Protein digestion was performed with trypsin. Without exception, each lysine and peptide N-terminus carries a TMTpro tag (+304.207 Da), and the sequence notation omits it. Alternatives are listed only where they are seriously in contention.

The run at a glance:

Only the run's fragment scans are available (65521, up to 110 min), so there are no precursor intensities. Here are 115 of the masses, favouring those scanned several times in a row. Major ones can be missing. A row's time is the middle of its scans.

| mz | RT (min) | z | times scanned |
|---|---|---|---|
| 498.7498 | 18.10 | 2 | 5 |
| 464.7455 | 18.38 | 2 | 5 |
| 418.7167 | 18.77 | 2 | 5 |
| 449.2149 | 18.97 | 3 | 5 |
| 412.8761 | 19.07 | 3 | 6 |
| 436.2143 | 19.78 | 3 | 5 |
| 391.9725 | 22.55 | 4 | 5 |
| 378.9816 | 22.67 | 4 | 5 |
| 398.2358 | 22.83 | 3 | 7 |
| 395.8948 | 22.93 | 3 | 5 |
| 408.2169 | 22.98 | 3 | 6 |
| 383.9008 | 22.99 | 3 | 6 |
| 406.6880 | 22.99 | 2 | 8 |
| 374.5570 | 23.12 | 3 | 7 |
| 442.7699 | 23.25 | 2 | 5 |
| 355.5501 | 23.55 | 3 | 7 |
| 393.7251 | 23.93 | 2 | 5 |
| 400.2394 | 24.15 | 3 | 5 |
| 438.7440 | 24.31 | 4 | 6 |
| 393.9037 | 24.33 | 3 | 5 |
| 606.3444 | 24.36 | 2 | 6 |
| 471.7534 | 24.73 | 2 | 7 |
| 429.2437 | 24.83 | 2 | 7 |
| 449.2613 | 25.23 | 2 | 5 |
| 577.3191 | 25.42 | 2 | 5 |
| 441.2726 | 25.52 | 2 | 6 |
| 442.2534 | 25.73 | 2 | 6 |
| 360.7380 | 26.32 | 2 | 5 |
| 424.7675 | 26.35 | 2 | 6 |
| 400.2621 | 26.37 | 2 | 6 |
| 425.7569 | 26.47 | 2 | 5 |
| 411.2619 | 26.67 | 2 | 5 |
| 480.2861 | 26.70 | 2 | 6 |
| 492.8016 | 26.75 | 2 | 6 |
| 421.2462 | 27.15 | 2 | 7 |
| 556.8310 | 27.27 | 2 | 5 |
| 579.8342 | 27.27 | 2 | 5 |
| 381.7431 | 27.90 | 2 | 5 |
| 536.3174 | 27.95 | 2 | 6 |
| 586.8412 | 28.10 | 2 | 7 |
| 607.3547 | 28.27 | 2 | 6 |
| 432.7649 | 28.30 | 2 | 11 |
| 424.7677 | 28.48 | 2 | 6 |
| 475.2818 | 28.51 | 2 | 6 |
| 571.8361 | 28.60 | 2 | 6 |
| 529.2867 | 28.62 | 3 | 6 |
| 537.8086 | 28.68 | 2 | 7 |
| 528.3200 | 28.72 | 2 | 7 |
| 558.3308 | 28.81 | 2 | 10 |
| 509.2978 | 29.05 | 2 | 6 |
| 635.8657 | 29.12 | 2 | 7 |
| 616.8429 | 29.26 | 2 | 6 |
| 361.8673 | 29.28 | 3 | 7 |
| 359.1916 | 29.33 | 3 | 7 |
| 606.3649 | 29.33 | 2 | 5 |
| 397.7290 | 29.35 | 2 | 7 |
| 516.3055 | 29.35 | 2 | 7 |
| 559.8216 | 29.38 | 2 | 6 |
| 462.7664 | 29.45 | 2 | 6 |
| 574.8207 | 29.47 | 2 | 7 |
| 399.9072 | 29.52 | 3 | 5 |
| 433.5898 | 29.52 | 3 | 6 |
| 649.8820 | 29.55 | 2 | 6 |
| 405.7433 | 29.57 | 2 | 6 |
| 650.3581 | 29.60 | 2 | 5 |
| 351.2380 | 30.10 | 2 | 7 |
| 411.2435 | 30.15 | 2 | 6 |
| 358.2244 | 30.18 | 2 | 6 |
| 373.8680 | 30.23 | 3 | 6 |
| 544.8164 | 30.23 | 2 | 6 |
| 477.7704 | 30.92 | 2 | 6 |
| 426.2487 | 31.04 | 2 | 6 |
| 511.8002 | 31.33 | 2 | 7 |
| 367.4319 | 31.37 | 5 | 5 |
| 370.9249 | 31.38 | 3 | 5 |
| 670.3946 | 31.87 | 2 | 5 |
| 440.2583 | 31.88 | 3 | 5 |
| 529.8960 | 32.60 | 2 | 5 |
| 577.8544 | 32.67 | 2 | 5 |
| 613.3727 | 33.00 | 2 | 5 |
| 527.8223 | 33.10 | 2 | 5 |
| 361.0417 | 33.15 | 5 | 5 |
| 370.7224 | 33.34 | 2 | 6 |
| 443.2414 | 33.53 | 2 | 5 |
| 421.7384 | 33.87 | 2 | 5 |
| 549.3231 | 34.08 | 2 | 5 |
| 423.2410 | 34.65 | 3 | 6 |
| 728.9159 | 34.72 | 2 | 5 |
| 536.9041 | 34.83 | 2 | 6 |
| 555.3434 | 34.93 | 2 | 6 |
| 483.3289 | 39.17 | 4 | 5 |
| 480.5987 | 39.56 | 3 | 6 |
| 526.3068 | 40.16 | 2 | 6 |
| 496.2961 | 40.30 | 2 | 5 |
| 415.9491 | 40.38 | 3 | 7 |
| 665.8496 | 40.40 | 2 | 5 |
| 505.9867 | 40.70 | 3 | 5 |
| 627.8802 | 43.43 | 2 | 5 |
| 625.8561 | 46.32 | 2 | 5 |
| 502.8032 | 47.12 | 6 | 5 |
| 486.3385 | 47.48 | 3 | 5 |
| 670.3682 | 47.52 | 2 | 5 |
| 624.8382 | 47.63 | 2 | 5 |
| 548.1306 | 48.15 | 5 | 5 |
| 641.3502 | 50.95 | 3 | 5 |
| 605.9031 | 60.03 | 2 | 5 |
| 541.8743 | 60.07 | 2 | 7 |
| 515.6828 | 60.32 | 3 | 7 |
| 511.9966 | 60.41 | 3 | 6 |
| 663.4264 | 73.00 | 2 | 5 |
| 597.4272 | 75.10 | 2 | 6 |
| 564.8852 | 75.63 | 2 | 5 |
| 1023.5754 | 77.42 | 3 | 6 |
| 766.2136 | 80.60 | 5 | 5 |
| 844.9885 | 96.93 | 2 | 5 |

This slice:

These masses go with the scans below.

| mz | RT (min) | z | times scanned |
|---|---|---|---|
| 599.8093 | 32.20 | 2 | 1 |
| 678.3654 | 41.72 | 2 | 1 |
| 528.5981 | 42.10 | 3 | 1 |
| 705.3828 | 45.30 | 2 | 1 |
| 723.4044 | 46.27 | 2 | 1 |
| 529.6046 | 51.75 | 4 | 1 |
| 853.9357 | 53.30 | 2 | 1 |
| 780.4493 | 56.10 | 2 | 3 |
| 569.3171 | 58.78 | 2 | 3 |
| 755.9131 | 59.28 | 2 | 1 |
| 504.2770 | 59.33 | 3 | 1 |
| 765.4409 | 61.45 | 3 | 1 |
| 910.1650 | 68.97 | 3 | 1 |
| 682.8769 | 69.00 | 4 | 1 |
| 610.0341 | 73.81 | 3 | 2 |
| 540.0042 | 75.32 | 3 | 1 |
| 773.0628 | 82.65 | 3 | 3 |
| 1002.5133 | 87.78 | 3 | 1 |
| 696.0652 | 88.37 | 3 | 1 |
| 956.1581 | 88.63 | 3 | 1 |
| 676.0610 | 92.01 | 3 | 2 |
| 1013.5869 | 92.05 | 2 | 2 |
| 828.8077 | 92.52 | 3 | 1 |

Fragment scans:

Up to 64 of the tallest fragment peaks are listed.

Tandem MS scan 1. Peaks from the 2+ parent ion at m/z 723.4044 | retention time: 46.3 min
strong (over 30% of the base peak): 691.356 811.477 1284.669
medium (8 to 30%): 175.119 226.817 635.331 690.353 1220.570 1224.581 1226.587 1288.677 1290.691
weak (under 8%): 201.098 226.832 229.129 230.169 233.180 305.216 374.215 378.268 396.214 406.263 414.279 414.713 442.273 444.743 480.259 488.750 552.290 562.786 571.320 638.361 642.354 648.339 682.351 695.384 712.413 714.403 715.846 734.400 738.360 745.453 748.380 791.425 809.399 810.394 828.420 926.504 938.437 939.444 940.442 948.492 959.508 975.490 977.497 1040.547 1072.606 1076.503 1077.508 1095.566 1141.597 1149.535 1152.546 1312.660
Proposed peptides: {"TGGDVGPALGAAR": "near certain"}
Labelled peaks: {"y1": 175.119, "y4": 374.215, "y8": 712.413, "y9": 811.477, "y10": 926.504, "y12": 1040.547, "b1": 406.263, "b4": 635.331, "b5": 734.400, "b6": 791.425, "b8": 959.508, "b9": 1072.606, "y2-17": 229.129, "y7-17": 638.361, "y8-17": 695.384, "a1": 378.268, "precursor-18^2+": 714.403, "tag ion": 305.216}

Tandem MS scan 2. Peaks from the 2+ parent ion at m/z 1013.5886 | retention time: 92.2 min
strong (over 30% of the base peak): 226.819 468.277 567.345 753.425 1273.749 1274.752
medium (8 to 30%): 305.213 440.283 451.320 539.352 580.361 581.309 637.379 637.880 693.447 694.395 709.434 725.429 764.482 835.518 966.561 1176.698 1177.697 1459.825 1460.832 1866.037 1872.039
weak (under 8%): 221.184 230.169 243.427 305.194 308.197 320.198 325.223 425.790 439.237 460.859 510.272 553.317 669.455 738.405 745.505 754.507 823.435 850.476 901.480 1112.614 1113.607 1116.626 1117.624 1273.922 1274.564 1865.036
Proposed peptides: {"YVWPPLMAAIEK": "near certain"}
Labelled peaks: {"y1": 451.320, "y2": 580.361, "y3": 693.447, "y4": 764.482, "y5": 835.518, "y6": 966.561, "y8": 1176.698, "y9": 1273.749, "y9^2+": 637.379, "y10": 1459.825, "b1": 468.277, "b2": 567.345, "b3": 753.425, "b4": 850.476, "a1": 440.283, "a2": 539.352, "a3": 725.429, "PPL internal": 308.197, "PPLM internal": 439.237, "PPLMA internal": 510.272, "PPLMAA internal": 581.309, "tag ion": 305.213, "y9^2+ isotope": 637.880, "y8 isotope": 1177.697, "y9 isotope": 1274.752, "y10 isotope": 1460.832}

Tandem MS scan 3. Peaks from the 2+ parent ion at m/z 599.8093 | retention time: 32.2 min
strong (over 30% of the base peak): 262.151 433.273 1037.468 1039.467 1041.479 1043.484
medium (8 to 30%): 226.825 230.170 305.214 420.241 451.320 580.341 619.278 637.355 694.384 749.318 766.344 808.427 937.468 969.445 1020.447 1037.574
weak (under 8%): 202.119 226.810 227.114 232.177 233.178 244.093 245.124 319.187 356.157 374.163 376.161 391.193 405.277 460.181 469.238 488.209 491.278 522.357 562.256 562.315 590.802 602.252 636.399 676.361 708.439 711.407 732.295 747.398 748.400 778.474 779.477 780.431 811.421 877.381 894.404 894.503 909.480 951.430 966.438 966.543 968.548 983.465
Proposed peptides: {"QFGGNESR": "near certain"}
Labelled peaks: {"y2": 262.151, "y3": 391.193, "y5": 562.256, "y6": 619.278, "y7": 766.344, "b1": 433.273, "b2": 580.341, "b3": 637.355, "b4": 694.384, "b5": 808.427, "b6": 937.468, "y2-17": 245.124, "y3-17": 374.163, "y4-17": 488.209, "y6-17": 602.252, "y7-17": 749.318, "a1": 405.277, "a5": 780.431, "a6": 909.480, "precursor-18^2+": 590.802, "FGGN internal": 376.161, "tag ion": 305.214}
Looks chimeric with: ADAGGAK (2+), giving y1 451.320, b2 491.278, y2 522.357, b3 562.315, y4 636.399, b5 676.361, b6 747.398

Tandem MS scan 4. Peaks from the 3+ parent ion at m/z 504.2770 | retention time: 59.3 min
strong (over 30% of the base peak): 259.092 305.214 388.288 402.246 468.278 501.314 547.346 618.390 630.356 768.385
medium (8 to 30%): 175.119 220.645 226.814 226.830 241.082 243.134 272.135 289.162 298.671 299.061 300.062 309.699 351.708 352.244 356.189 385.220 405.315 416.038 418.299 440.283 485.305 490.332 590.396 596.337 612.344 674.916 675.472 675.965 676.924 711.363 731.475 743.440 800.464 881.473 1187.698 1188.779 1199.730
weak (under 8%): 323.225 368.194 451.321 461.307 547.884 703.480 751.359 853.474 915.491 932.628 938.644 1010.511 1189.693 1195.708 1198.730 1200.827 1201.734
Proposed peptides: {"YQDGLEVINR": "near certain"}
Labelled peaks: {"y1": 175.119, "y2": 289.162, "y3": 402.246, "y4": 501.314, "y5": 630.356, "y6": 743.440, "y7": 800.464, "y8": 915.491, "b1": 468.278, "b2": 596.337, "b3": 711.363, "b4": 768.385, "b5": 881.473, "b6": 1010.511, "y2-17": 272.135, "y3-17": 385.220, "y5-18": 612.344, "b4-17": 751.359, "a1": 440.283, "a5": 853.474, "LE internal": 243.134, "tag ion": 305.214}

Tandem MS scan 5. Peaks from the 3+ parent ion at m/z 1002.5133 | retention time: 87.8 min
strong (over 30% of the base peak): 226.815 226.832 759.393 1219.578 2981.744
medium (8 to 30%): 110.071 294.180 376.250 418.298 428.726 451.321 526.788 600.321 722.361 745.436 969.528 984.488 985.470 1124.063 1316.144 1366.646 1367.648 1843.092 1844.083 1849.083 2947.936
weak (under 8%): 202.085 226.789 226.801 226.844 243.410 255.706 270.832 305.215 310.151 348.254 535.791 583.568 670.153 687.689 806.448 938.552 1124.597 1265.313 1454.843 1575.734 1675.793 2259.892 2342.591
Proposed peptides: {"APNGDPITFLTAHFPSQANPTYWR": "very likely"}
Labelled peaks: {"y5": 722.361, "y10": 1219.578, "y11": 1366.646, "y14": 1675.793, "y19^2+": 1124.063, "b1": 376.250, "b5": 759.393, "b7": 969.528, "a1": 348.254, "TAH internal": 310.151, "Imm-H": 110.071, "tag ion": 305.215, "y11 isotope": 1367.648}

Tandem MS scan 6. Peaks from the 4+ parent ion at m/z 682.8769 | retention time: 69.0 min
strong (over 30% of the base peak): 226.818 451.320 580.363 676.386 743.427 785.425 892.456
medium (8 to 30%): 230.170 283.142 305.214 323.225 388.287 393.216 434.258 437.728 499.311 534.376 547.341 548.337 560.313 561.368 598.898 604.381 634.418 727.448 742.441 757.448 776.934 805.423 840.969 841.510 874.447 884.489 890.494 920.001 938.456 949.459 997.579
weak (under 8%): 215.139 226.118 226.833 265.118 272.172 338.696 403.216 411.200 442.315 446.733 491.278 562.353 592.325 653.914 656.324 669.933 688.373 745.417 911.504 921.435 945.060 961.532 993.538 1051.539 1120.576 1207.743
Proposed peptides: {"ELEESIDKQSAFYEK": "near certain"}
Labelled peaks: {"y1": 451.320, "y2": 580.363, "y3": 743.427, "y4": 890.494, "y5": 961.532, "b1": 434.258, "b2": 547.341, "b3": 676.386, "b4": 805.423, "b5": 892.456, "b7": 1120.576, "b8^2+": 776.934, "b9^2+": 840.969, "b10^2+": 884.489, "b11^2+": 920.001, "b12^2+": 993.538, "y2-18": 562.353, "b5-18": 874.447, "DK internal": 548.337, "KQ internal": 561.368, "tag ion": 305.214}

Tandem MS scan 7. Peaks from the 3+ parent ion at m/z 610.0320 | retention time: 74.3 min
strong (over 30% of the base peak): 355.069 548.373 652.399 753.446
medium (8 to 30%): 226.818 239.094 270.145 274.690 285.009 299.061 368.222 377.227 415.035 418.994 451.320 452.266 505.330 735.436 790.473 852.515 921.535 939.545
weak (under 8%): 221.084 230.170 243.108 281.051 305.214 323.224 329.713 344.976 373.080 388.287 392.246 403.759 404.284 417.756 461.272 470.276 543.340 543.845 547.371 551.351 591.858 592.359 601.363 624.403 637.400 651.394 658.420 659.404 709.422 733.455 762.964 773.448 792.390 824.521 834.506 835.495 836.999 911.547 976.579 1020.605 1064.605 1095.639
Proposed peptides: {"SLFTVSVGGQPK": "near certain"}
Labelled peaks: {"y1": 451.320, "y2": 548.373, "y2^2+": 274.690, "y4": 733.455, "y5": 790.473, "y7": 976.579, "b1": 392.246, "b2": 505.330, "b3": 652.399, "b4": 753.446, "b5": 852.515, "b6": 939.545, "b8": 1095.639, "y3-18": 658.420, "y3-17": 659.404, "y5-17": 773.448, "b4-18": 735.436, "b5-18": 834.506, "b6-18": 921.535, "b7-18": 1020.605, "a3": 624.403, "a5": 824.521, "a6": 911.547, "GGQ internal": 243.108, "tag ion": 305.214}

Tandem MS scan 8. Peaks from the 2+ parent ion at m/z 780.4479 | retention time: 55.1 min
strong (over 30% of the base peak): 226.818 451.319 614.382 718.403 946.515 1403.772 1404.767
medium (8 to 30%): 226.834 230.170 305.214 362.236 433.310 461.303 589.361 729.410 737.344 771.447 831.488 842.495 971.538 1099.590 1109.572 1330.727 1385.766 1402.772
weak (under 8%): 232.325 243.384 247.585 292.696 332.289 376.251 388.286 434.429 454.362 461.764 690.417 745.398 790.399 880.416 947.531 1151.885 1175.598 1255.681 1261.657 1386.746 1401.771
Proposed peptides: {"GVQEIDYK": "near certain"}
Labelled peaks: {"y1": 451.319, "y2": 614.382, "y3": 729.410, "y4": 842.495, "y5": 971.538, "y6": 1099.590, "b1": 362.236, "b2": 461.303, "b3": 589.361, "b4": 718.403, "b5": 831.488, "b6": 946.515, "b7": 1109.572, "a2": 433.310, "precursor-18^2+": 771.447, "tag ion": 305.214}

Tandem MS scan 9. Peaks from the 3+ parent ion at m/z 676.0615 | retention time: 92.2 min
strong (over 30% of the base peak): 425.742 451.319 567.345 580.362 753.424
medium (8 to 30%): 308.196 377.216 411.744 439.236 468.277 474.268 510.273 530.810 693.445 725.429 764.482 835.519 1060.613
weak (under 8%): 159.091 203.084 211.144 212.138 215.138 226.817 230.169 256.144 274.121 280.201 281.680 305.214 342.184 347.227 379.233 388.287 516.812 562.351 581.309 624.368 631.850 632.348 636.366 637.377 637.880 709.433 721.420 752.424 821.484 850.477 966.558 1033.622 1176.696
Same neutral mass as scan 2, at another charge and at about the same time. Shared peaks include that scan's y1, y2, y3, y4, y5, y6, y8 and y9^2+.
Proposed peptides: {"YVWPPLMAAIEK": "near certain"}
Labelled peaks: {"y1": 451.319, "y2": 580.362, "y3": 693.445, "y3^2+": 347.227, "y4": 764.482, "y5": 835.519, "y6": 966.558, "y8": 1176.696, "y9^2+": 637.377, "b1": 468.277, "b2": 567.345, "b3": 753.424, "b4": 850.477, "b6": 1060.613, "y2-18": 562.351, "y2-18^2+": 281.680, "a3": 725.429, "MA internal": 203.084, "PL internal": 211.144, "MAA internal": 274.121, "PPL internal": 308.196, "PLM internal": 342.184, "PPLM internal": 439.236, "PPLMA internal": 510.273, "PPLMAA internal": 581.309, "Imm-W": 159.091, "tag ion": 305.214, "y9^2+ isotope": 637.880}

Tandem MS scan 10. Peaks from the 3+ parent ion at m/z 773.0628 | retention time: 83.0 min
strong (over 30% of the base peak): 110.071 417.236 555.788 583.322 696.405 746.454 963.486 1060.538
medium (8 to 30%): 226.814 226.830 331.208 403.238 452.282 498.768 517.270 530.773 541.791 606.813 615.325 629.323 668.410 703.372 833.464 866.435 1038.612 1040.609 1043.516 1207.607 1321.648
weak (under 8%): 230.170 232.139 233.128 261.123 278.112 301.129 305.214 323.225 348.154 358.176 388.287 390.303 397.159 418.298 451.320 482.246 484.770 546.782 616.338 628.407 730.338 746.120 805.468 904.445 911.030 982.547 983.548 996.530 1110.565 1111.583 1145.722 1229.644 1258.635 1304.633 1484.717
Proposed peptides: {"FMLHYNFPPYSVGEVGR": "near certain"}
Labelled peaks: {"y2": 232.139, "y3": 331.208, "y5": 517.270, "y6": 616.338, "y7": 703.372, "y8": 866.435, "y9": 963.486, "y9^2+": 482.246, "y10": 1060.538, "y10^2+": 530.773, "y11": 1207.607, "y12": 1321.648, "y13": 1484.717, "b1": 452.282, "b2": 583.322, "b3": 696.405, "b4": 833.464, "b4^2+": 417.236, "b5": 996.530, "b5^2+": 498.768, "b6": 1110.565, "b6^2+": 555.788, "b7^2+": 629.323, "b15^2+": 1043.516, "y12-17": 1304.633, "b6-18^2+": 546.782, "a3": 668.410, "a4": 805.468, "PY-28 internal": 233.128, "PY internal": 261.123, "YN internal": 278.112, "HY internal": 301.129, "PYS internal": 348.154, "PPY internal": 358.176, "Imm-H": 110.071, "tag ion": 305.214}

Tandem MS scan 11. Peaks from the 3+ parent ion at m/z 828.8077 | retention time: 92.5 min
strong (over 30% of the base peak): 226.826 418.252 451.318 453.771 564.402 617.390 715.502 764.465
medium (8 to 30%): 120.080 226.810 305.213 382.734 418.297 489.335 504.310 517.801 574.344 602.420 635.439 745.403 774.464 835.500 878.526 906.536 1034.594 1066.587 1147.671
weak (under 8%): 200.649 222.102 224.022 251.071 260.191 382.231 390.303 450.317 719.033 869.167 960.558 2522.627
Proposed peptides: {"AQLFAAQLVTAGMNEALK": "near certain"}
Labelled peaks: {"y1": 451.318, "y2": 564.402, "y3": 635.439, "y5": 878.526, "y7": 1066.587, "b2": 504.310, "b3": 617.390, "b4": 764.465, "b5": 835.500, "b6": 906.536, "b7": 1034.594, "b8": 1147.671, "Imm-F": 120.080, "tag ion": 305.213}

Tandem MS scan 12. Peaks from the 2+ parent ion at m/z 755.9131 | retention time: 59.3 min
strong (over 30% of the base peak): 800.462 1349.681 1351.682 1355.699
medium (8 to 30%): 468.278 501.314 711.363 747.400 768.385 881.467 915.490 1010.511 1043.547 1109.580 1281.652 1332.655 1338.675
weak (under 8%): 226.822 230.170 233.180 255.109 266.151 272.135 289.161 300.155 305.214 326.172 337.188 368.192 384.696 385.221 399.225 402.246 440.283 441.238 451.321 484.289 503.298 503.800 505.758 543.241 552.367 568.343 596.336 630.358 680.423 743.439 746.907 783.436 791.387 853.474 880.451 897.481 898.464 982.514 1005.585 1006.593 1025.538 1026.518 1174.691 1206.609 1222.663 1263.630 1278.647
The same neutral mass as scan 4, in a different charge state and at about the same time. The peaks in common include scan 4's b6, y2, y3, y4, y5, y6, y7 and y8.
Proposed peptides: {"YQDGLEVINR": "near certain"}
Labelled peaks: {"y2": 289.161, "y3": 402.246, "y4": 501.314, "y5": 630.358, "y6": 743.439, "y7": 800.462, "y8": 915.490, "y9": 1043.547, "b1": 468.278, "b2": 596.336, "b3": 711.363, "b4": 768.385, "b5": 881.467, "b6": 1010.511, "b7": 1109.580, "b8": 1222.663, "y2-17": 272.135, "y3-17": 385.221, "y4-17": 484.289, "y7-17": 783.436, "y8-18": 897.481, "y8-17": 898.464, "y9-18": 1025.538, "y9-17": 1026.518, "a1": 440.283, "a2": 568.343, "a5": 853.474, "a6": 982.514, "precursor-18^2+": 746.907, "precursor-17^2+": 747.400, "GLE internal": 300.155, "GLEV internal": 399.225, "tag ion": 305.214}

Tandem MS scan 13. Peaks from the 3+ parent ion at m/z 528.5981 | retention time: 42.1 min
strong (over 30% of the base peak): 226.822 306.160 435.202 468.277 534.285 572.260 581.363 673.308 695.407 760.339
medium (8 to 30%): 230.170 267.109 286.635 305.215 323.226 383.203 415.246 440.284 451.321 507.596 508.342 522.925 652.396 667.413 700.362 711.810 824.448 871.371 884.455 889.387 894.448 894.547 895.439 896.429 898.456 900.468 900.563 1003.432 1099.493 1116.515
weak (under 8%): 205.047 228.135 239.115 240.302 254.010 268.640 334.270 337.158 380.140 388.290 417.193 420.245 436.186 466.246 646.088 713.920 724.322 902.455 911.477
Proposed peptides: {"YLNESTHEMR": "near certain"}
Labelled peaks: {"y2": 306.160, "y3": 435.202, "y4": 572.260, "y4^2+": 286.635, "y5": 673.308, "y5^2+": 337.158, "y6": 760.339, "y7": 889.387, "y8": 1003.432, "y9": 1116.515, "b1": 468.277, "b2": 581.363, "b3": 695.407, "b4": 824.448, "b5": 911.477, "y3-18": 417.193, "y7-18": 871.371, "y7-18^2+": 436.186, "y9-17": 1099.493, "b5-17": 894.448, "a1": 440.284, "a3": 667.413, "precursor-17^3+": 522.925, "LN internal": 228.135, "TH internal": 239.115, "HE internal": 267.109, "tag ion": 305.215}

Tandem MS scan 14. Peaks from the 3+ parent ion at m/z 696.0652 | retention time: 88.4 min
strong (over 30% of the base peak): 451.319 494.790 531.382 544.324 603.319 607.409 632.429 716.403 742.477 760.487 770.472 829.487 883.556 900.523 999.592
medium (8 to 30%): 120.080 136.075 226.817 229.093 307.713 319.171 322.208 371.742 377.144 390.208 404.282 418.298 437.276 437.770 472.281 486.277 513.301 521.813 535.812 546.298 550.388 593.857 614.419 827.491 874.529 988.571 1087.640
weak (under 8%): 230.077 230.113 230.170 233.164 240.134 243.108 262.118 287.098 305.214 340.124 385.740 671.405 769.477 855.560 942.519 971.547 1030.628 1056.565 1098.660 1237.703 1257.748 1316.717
Proposed peptides: {"VGD[-18.0106]IVIFNDGYGVK": "very likely"}
Labelled peaks: {"y1": 451.319, "y2": 550.388, "y3": 607.409, "y4^2+": 385.740, "y5": 827.491, "y6": 942.519, "y7": 1056.565, "b1": 404.282, "b4": 671.405, "b5": 770.472, "b6": 883.556, "b7": 1030.628, "b10": 1316.717, "a5": 742.477, "a6": 855.560, "NDG internal": 287.098, "FND internal": 377.144, "Imm-F": 120.080, "Imm-Y": 136.075, "tag ion": 305.214}

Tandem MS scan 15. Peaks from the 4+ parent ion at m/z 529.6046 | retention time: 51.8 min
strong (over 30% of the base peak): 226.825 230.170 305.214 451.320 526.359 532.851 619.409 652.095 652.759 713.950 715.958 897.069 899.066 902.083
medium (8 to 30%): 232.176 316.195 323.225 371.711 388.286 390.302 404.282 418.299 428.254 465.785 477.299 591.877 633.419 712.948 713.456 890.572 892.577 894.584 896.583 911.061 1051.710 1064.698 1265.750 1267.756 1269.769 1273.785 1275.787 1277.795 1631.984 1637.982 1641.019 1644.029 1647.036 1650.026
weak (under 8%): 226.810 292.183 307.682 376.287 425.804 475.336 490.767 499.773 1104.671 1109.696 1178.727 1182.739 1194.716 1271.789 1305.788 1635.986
Proposed peptides: {"IKVDKPAK": "near certain"}
Labelled peaks: {"y1": 451.320, "y3": 619.409, "y4": 1051.710, "y4^2+": 526.359, "b1": 418.299, "b2^2+": 425.804, "b3^2+": 475.336, "b4": 1064.698, "b4^2+": 532.851, "a1": 390.302, "tag ion": 305.214}

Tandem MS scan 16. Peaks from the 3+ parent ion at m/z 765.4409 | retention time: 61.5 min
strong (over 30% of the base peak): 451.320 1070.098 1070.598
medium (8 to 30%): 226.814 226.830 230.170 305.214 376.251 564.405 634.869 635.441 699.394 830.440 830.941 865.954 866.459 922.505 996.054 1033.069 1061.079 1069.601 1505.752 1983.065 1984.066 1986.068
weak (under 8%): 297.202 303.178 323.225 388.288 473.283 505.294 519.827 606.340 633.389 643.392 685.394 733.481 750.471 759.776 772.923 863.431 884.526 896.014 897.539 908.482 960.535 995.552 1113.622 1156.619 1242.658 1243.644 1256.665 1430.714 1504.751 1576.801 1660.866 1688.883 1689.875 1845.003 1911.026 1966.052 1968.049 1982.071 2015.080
Proposed peptides: {"AQ[+0.9840]TKTEEFDAIK": "near certain"}
Labelled peaks: {"y1": 451.320, "y2": 564.405, "y3": 635.441, "y4": 750.471, "y5": 897.539, "y8": 1256.665, "b1": 376.251, "b2": 505.294, "b3": 606.340, "b4^2+": 519.827, "b6^2+": 634.869, "b7^2+": 699.394, "b8^2+": 772.923, "b9^2+": 830.440, "b10^2+": 865.954, "b11^2+": 922.505, "precursor-17^3+": 759.776, "tag ion": 305.214, "b9^2+ isotope": 830.941, "b10^2+ isotope": 866.459}

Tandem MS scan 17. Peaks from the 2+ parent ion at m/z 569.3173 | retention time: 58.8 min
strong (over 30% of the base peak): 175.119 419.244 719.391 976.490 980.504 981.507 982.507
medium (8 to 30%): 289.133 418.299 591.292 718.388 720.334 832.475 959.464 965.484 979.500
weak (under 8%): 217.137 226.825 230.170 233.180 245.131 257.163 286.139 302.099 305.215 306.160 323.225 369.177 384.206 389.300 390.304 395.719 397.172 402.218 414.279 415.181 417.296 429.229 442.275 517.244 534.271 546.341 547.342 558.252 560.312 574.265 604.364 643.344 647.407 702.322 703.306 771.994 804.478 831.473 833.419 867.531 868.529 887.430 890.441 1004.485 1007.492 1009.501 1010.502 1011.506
Proposed peptides: {"LEGDLMR": "near certain"}
Labelled peaks: {"y1": 175.119, "y2": 306.160, "y3": 419.244, "y4": 534.271, "y5": 591.292, "y6": 720.334, "b1": 418.299, "b2": 547.342, "b3": 604.364, "b4": 719.391, "b5": 832.475, "y2-17": 289.133, "y3-17": 402.218, "y4-17": 517.244, "y5-17": 574.265, "y6-18": 702.322, "y6-17": 703.306, "a1": 390.304, "a5": 804.478, "precursor-18^2+": 560.312, "GDL internal": 286.139, "EGD internal": 302.099, "EGDL internal": 415.181, "tag ion": 305.215}

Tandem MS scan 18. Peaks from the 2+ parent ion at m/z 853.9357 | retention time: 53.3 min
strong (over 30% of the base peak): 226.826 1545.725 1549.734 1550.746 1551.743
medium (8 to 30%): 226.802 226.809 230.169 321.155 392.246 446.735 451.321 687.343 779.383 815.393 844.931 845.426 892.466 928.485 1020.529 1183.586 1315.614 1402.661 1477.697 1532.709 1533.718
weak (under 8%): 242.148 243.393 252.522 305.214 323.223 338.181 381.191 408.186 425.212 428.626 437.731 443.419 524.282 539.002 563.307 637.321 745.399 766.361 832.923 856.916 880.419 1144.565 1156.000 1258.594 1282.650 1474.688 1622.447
Proposed peptides: {"SGNSELQYVSYR": "near certain"}
Labelled peaks: {"y2": 338.181, "y3": 425.212, "y4": 524.282, "y5": 687.343, "y6": 815.393, "y7": 928.485, "y9": 1144.565, "y10": 1258.594, "y11": 1315.614, "b1": 392.246, "b3": 563.307, "b5": 779.383, "b6": 892.466, "b7": 1020.529, "b8": 1183.586, "b9": 1282.650, "y2-17": 321.155, "y3-17": 408.186, "precursor-18^2+": 844.931, "precursor-17^2+": 845.426, "tag ion": 305.214}

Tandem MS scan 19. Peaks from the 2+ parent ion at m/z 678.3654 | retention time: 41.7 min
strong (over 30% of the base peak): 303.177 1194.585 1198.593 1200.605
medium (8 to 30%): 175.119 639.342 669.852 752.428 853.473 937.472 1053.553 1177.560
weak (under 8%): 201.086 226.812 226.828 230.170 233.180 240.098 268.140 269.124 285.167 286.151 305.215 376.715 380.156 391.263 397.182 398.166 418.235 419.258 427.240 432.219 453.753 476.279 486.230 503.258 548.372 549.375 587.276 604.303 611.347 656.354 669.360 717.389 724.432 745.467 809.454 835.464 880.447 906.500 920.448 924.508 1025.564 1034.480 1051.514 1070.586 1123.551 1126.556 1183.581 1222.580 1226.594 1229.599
Proposed peptides: {"NGYLTAEQR": "near certain"}
Labelled peaks: {"y1": 175.119, "y2": 303.177, "y3": 432.219, "y4": 503.258, "y5": 604.303, "y6": 717.389, "y7": 880.447, "y8": 937.472, "b1": 419.258, "b2": 476.279, "b3": 639.342, "b4": 752.428, "b5": 853.473, "b6": 924.508, "b7": 1053.553, "y2-18": 285.167, "y2-17": 286.151, "y4-17": 486.230, "y5-17": 587.276, "y8-17": 920.448, "b5-18": 835.464, "b6-18": 906.500, "a1": 391.263, "a3": 611.347, "a4": 724.432, "a7": 1025.564, "precursor-18^2+": 669.360, "precursor-17^2+": 669.852, "tag ion": 305.215}

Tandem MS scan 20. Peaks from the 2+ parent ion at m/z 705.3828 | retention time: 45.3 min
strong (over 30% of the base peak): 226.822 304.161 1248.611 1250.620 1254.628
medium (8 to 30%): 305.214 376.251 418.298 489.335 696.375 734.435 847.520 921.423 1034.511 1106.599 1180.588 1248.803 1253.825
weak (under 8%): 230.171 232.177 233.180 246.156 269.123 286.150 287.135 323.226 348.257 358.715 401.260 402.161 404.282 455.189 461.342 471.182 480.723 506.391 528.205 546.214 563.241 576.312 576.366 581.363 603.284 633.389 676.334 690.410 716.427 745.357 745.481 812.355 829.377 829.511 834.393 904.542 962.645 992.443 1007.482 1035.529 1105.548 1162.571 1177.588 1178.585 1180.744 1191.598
Proposed peptides: {"AISGTIGSDER": "near certain"}
Labelled peaks: {"y2": 304.161, "y5": 563.241, "y8": 834.393, "y9": 921.423, "y10": 1034.511, "b1": 376.251, "b2": 489.335, "b3": 576.366, "b4": 633.389, "b5": 734.435, "b6": 847.520, "b7": 904.542, "b9": 1106.599, "y2-18": 286.150, "y2-17": 287.135, "y3-17": 402.161, "y5-17": 546.214, "b5-18": 716.427, "b6-18": 829.511, "a1": 348.257, "a2": 461.342, "precursor-18^2+": 696.375, "tag ion": 305.214}

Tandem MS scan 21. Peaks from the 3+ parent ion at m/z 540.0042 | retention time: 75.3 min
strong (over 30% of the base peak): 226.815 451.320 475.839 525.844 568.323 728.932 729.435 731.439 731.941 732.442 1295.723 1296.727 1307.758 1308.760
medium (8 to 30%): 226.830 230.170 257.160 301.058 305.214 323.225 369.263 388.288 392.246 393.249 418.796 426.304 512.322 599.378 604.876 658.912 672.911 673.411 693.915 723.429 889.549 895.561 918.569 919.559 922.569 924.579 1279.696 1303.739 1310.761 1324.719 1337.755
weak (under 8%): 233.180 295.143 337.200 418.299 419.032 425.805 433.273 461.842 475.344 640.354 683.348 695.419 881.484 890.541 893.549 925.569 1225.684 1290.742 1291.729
Proposed peptides: {"KVVDFFVR": "near certain"}
Labelled peaks: {"y4": 568.323, "y5": 683.348, "y7": 881.484, "b1^2+": 369.263, "b2^2+": 418.796, "b4^2+": 525.844, "b5^2+": 599.378, "b6^2+": 672.911, "y2-17": 257.160, "tag ion": 305.214, "b6^2+ isotope": 673.411}

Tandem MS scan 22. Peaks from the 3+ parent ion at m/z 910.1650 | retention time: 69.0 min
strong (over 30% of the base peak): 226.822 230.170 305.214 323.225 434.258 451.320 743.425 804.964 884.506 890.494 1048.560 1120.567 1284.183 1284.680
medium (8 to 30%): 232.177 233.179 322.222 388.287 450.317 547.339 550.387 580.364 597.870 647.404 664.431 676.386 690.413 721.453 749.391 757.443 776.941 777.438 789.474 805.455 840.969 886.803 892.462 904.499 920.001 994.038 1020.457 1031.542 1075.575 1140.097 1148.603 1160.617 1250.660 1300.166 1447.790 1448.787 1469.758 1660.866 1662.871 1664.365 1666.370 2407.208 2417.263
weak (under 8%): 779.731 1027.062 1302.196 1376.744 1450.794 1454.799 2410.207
Same neutral mass as scan 6, at another charge and at about the same time. Shared peaks include that scan's b7, b8^2+, b9^2+, b11^2+, y1, y2, y3 and y4.
Proposed peptides: {"ELEESIDKQSAFYEK": "near certain"}
Labelled peaks: {"y1": 451.320, "y2": 580.364, "y3": 743.425, "y4": 890.494, "y6": 1048.560, "y8^2+": 804.964, "y12^2+": 1027.062, "b1": 434.258, "b2": 547.339, "b3": 676.386, "b5": 892.462, "b7": 1120.567, "b8^2+": 776.941, "b9^2+": 840.969, "b11^2+": 920.001, "y6-17": 1031.542, "precursor-17^3+": 904.499, "IDKQ internal": 789.474, "tag ion": 305.214}

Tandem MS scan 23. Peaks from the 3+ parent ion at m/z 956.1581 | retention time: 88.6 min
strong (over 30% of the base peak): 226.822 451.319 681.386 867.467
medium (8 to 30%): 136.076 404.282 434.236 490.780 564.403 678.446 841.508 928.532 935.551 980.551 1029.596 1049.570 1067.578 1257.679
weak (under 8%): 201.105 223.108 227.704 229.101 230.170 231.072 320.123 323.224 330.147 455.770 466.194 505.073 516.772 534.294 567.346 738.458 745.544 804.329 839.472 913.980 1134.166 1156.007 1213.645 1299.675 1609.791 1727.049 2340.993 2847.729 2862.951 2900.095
Proposed peptides: {"VYNWLSYSYEPMTSYNIK": "near certain"}
Labelled peaks: {"y1": 451.319, "y2": 564.403, "y3": 678.446, "y4": 841.508, "y5": 928.532, "y6": 1029.596, "y8": 1257.679, "b1": 404.282, "b2": 567.346, "b3": 681.386, "b4": 867.467, "b5": 980.551, "b6": 1067.578, "b10": 1609.791, "y5-18^2+": 455.770, "b6-18": 1049.570, "b8-18": 1299.675, "a4": 839.472, "PM-28 internal": 201.105, "PM internal": 229.101, "PMT internal": 330.147, "TSYN internal": 466.194, "Imm-Y": 136.076}

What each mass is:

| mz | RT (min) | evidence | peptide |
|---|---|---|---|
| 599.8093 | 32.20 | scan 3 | QFGGNESR |
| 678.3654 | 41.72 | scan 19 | NGYLTAEQR |
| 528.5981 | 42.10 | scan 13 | YLNESTHEMR |
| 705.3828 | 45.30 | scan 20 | AISGTIGSDER |
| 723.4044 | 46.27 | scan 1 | TGGDVGPALGAAR |
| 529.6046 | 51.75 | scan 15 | IKVDKPAK |
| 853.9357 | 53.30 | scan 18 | SGNSELQYVSYR |
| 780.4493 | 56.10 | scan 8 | GVQEIDYK |
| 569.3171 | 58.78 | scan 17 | LEGDLMR |
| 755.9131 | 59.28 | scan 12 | YQDGLEVINR |
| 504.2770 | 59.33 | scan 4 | YQDGLEVINR |
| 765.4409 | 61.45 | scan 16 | AQ[+0.9840]TKTEEFDAIK |
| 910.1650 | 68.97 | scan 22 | ELEESIDKQSAFYEK |
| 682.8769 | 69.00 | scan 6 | ELEESIDKQSAFYEK |
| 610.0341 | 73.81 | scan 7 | SLFTVSVGGQPK |
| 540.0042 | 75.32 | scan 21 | KVVDFFVR |
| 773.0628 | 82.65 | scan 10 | FMLHYNFPPYSVGEVGR |
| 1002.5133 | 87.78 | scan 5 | APNGDPITFLTAHFPSQANPTYWR |
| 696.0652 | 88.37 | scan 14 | VGD[-18.0106]IVIFNDGYGVK |
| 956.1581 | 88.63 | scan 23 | VYNWLSYSYEPMTSYNIK |
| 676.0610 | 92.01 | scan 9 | YVWPPLMAAIEK |
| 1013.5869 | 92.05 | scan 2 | YVWPPLMAAIEK |
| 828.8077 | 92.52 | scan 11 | AQLFAAQLVTAGMNEALK |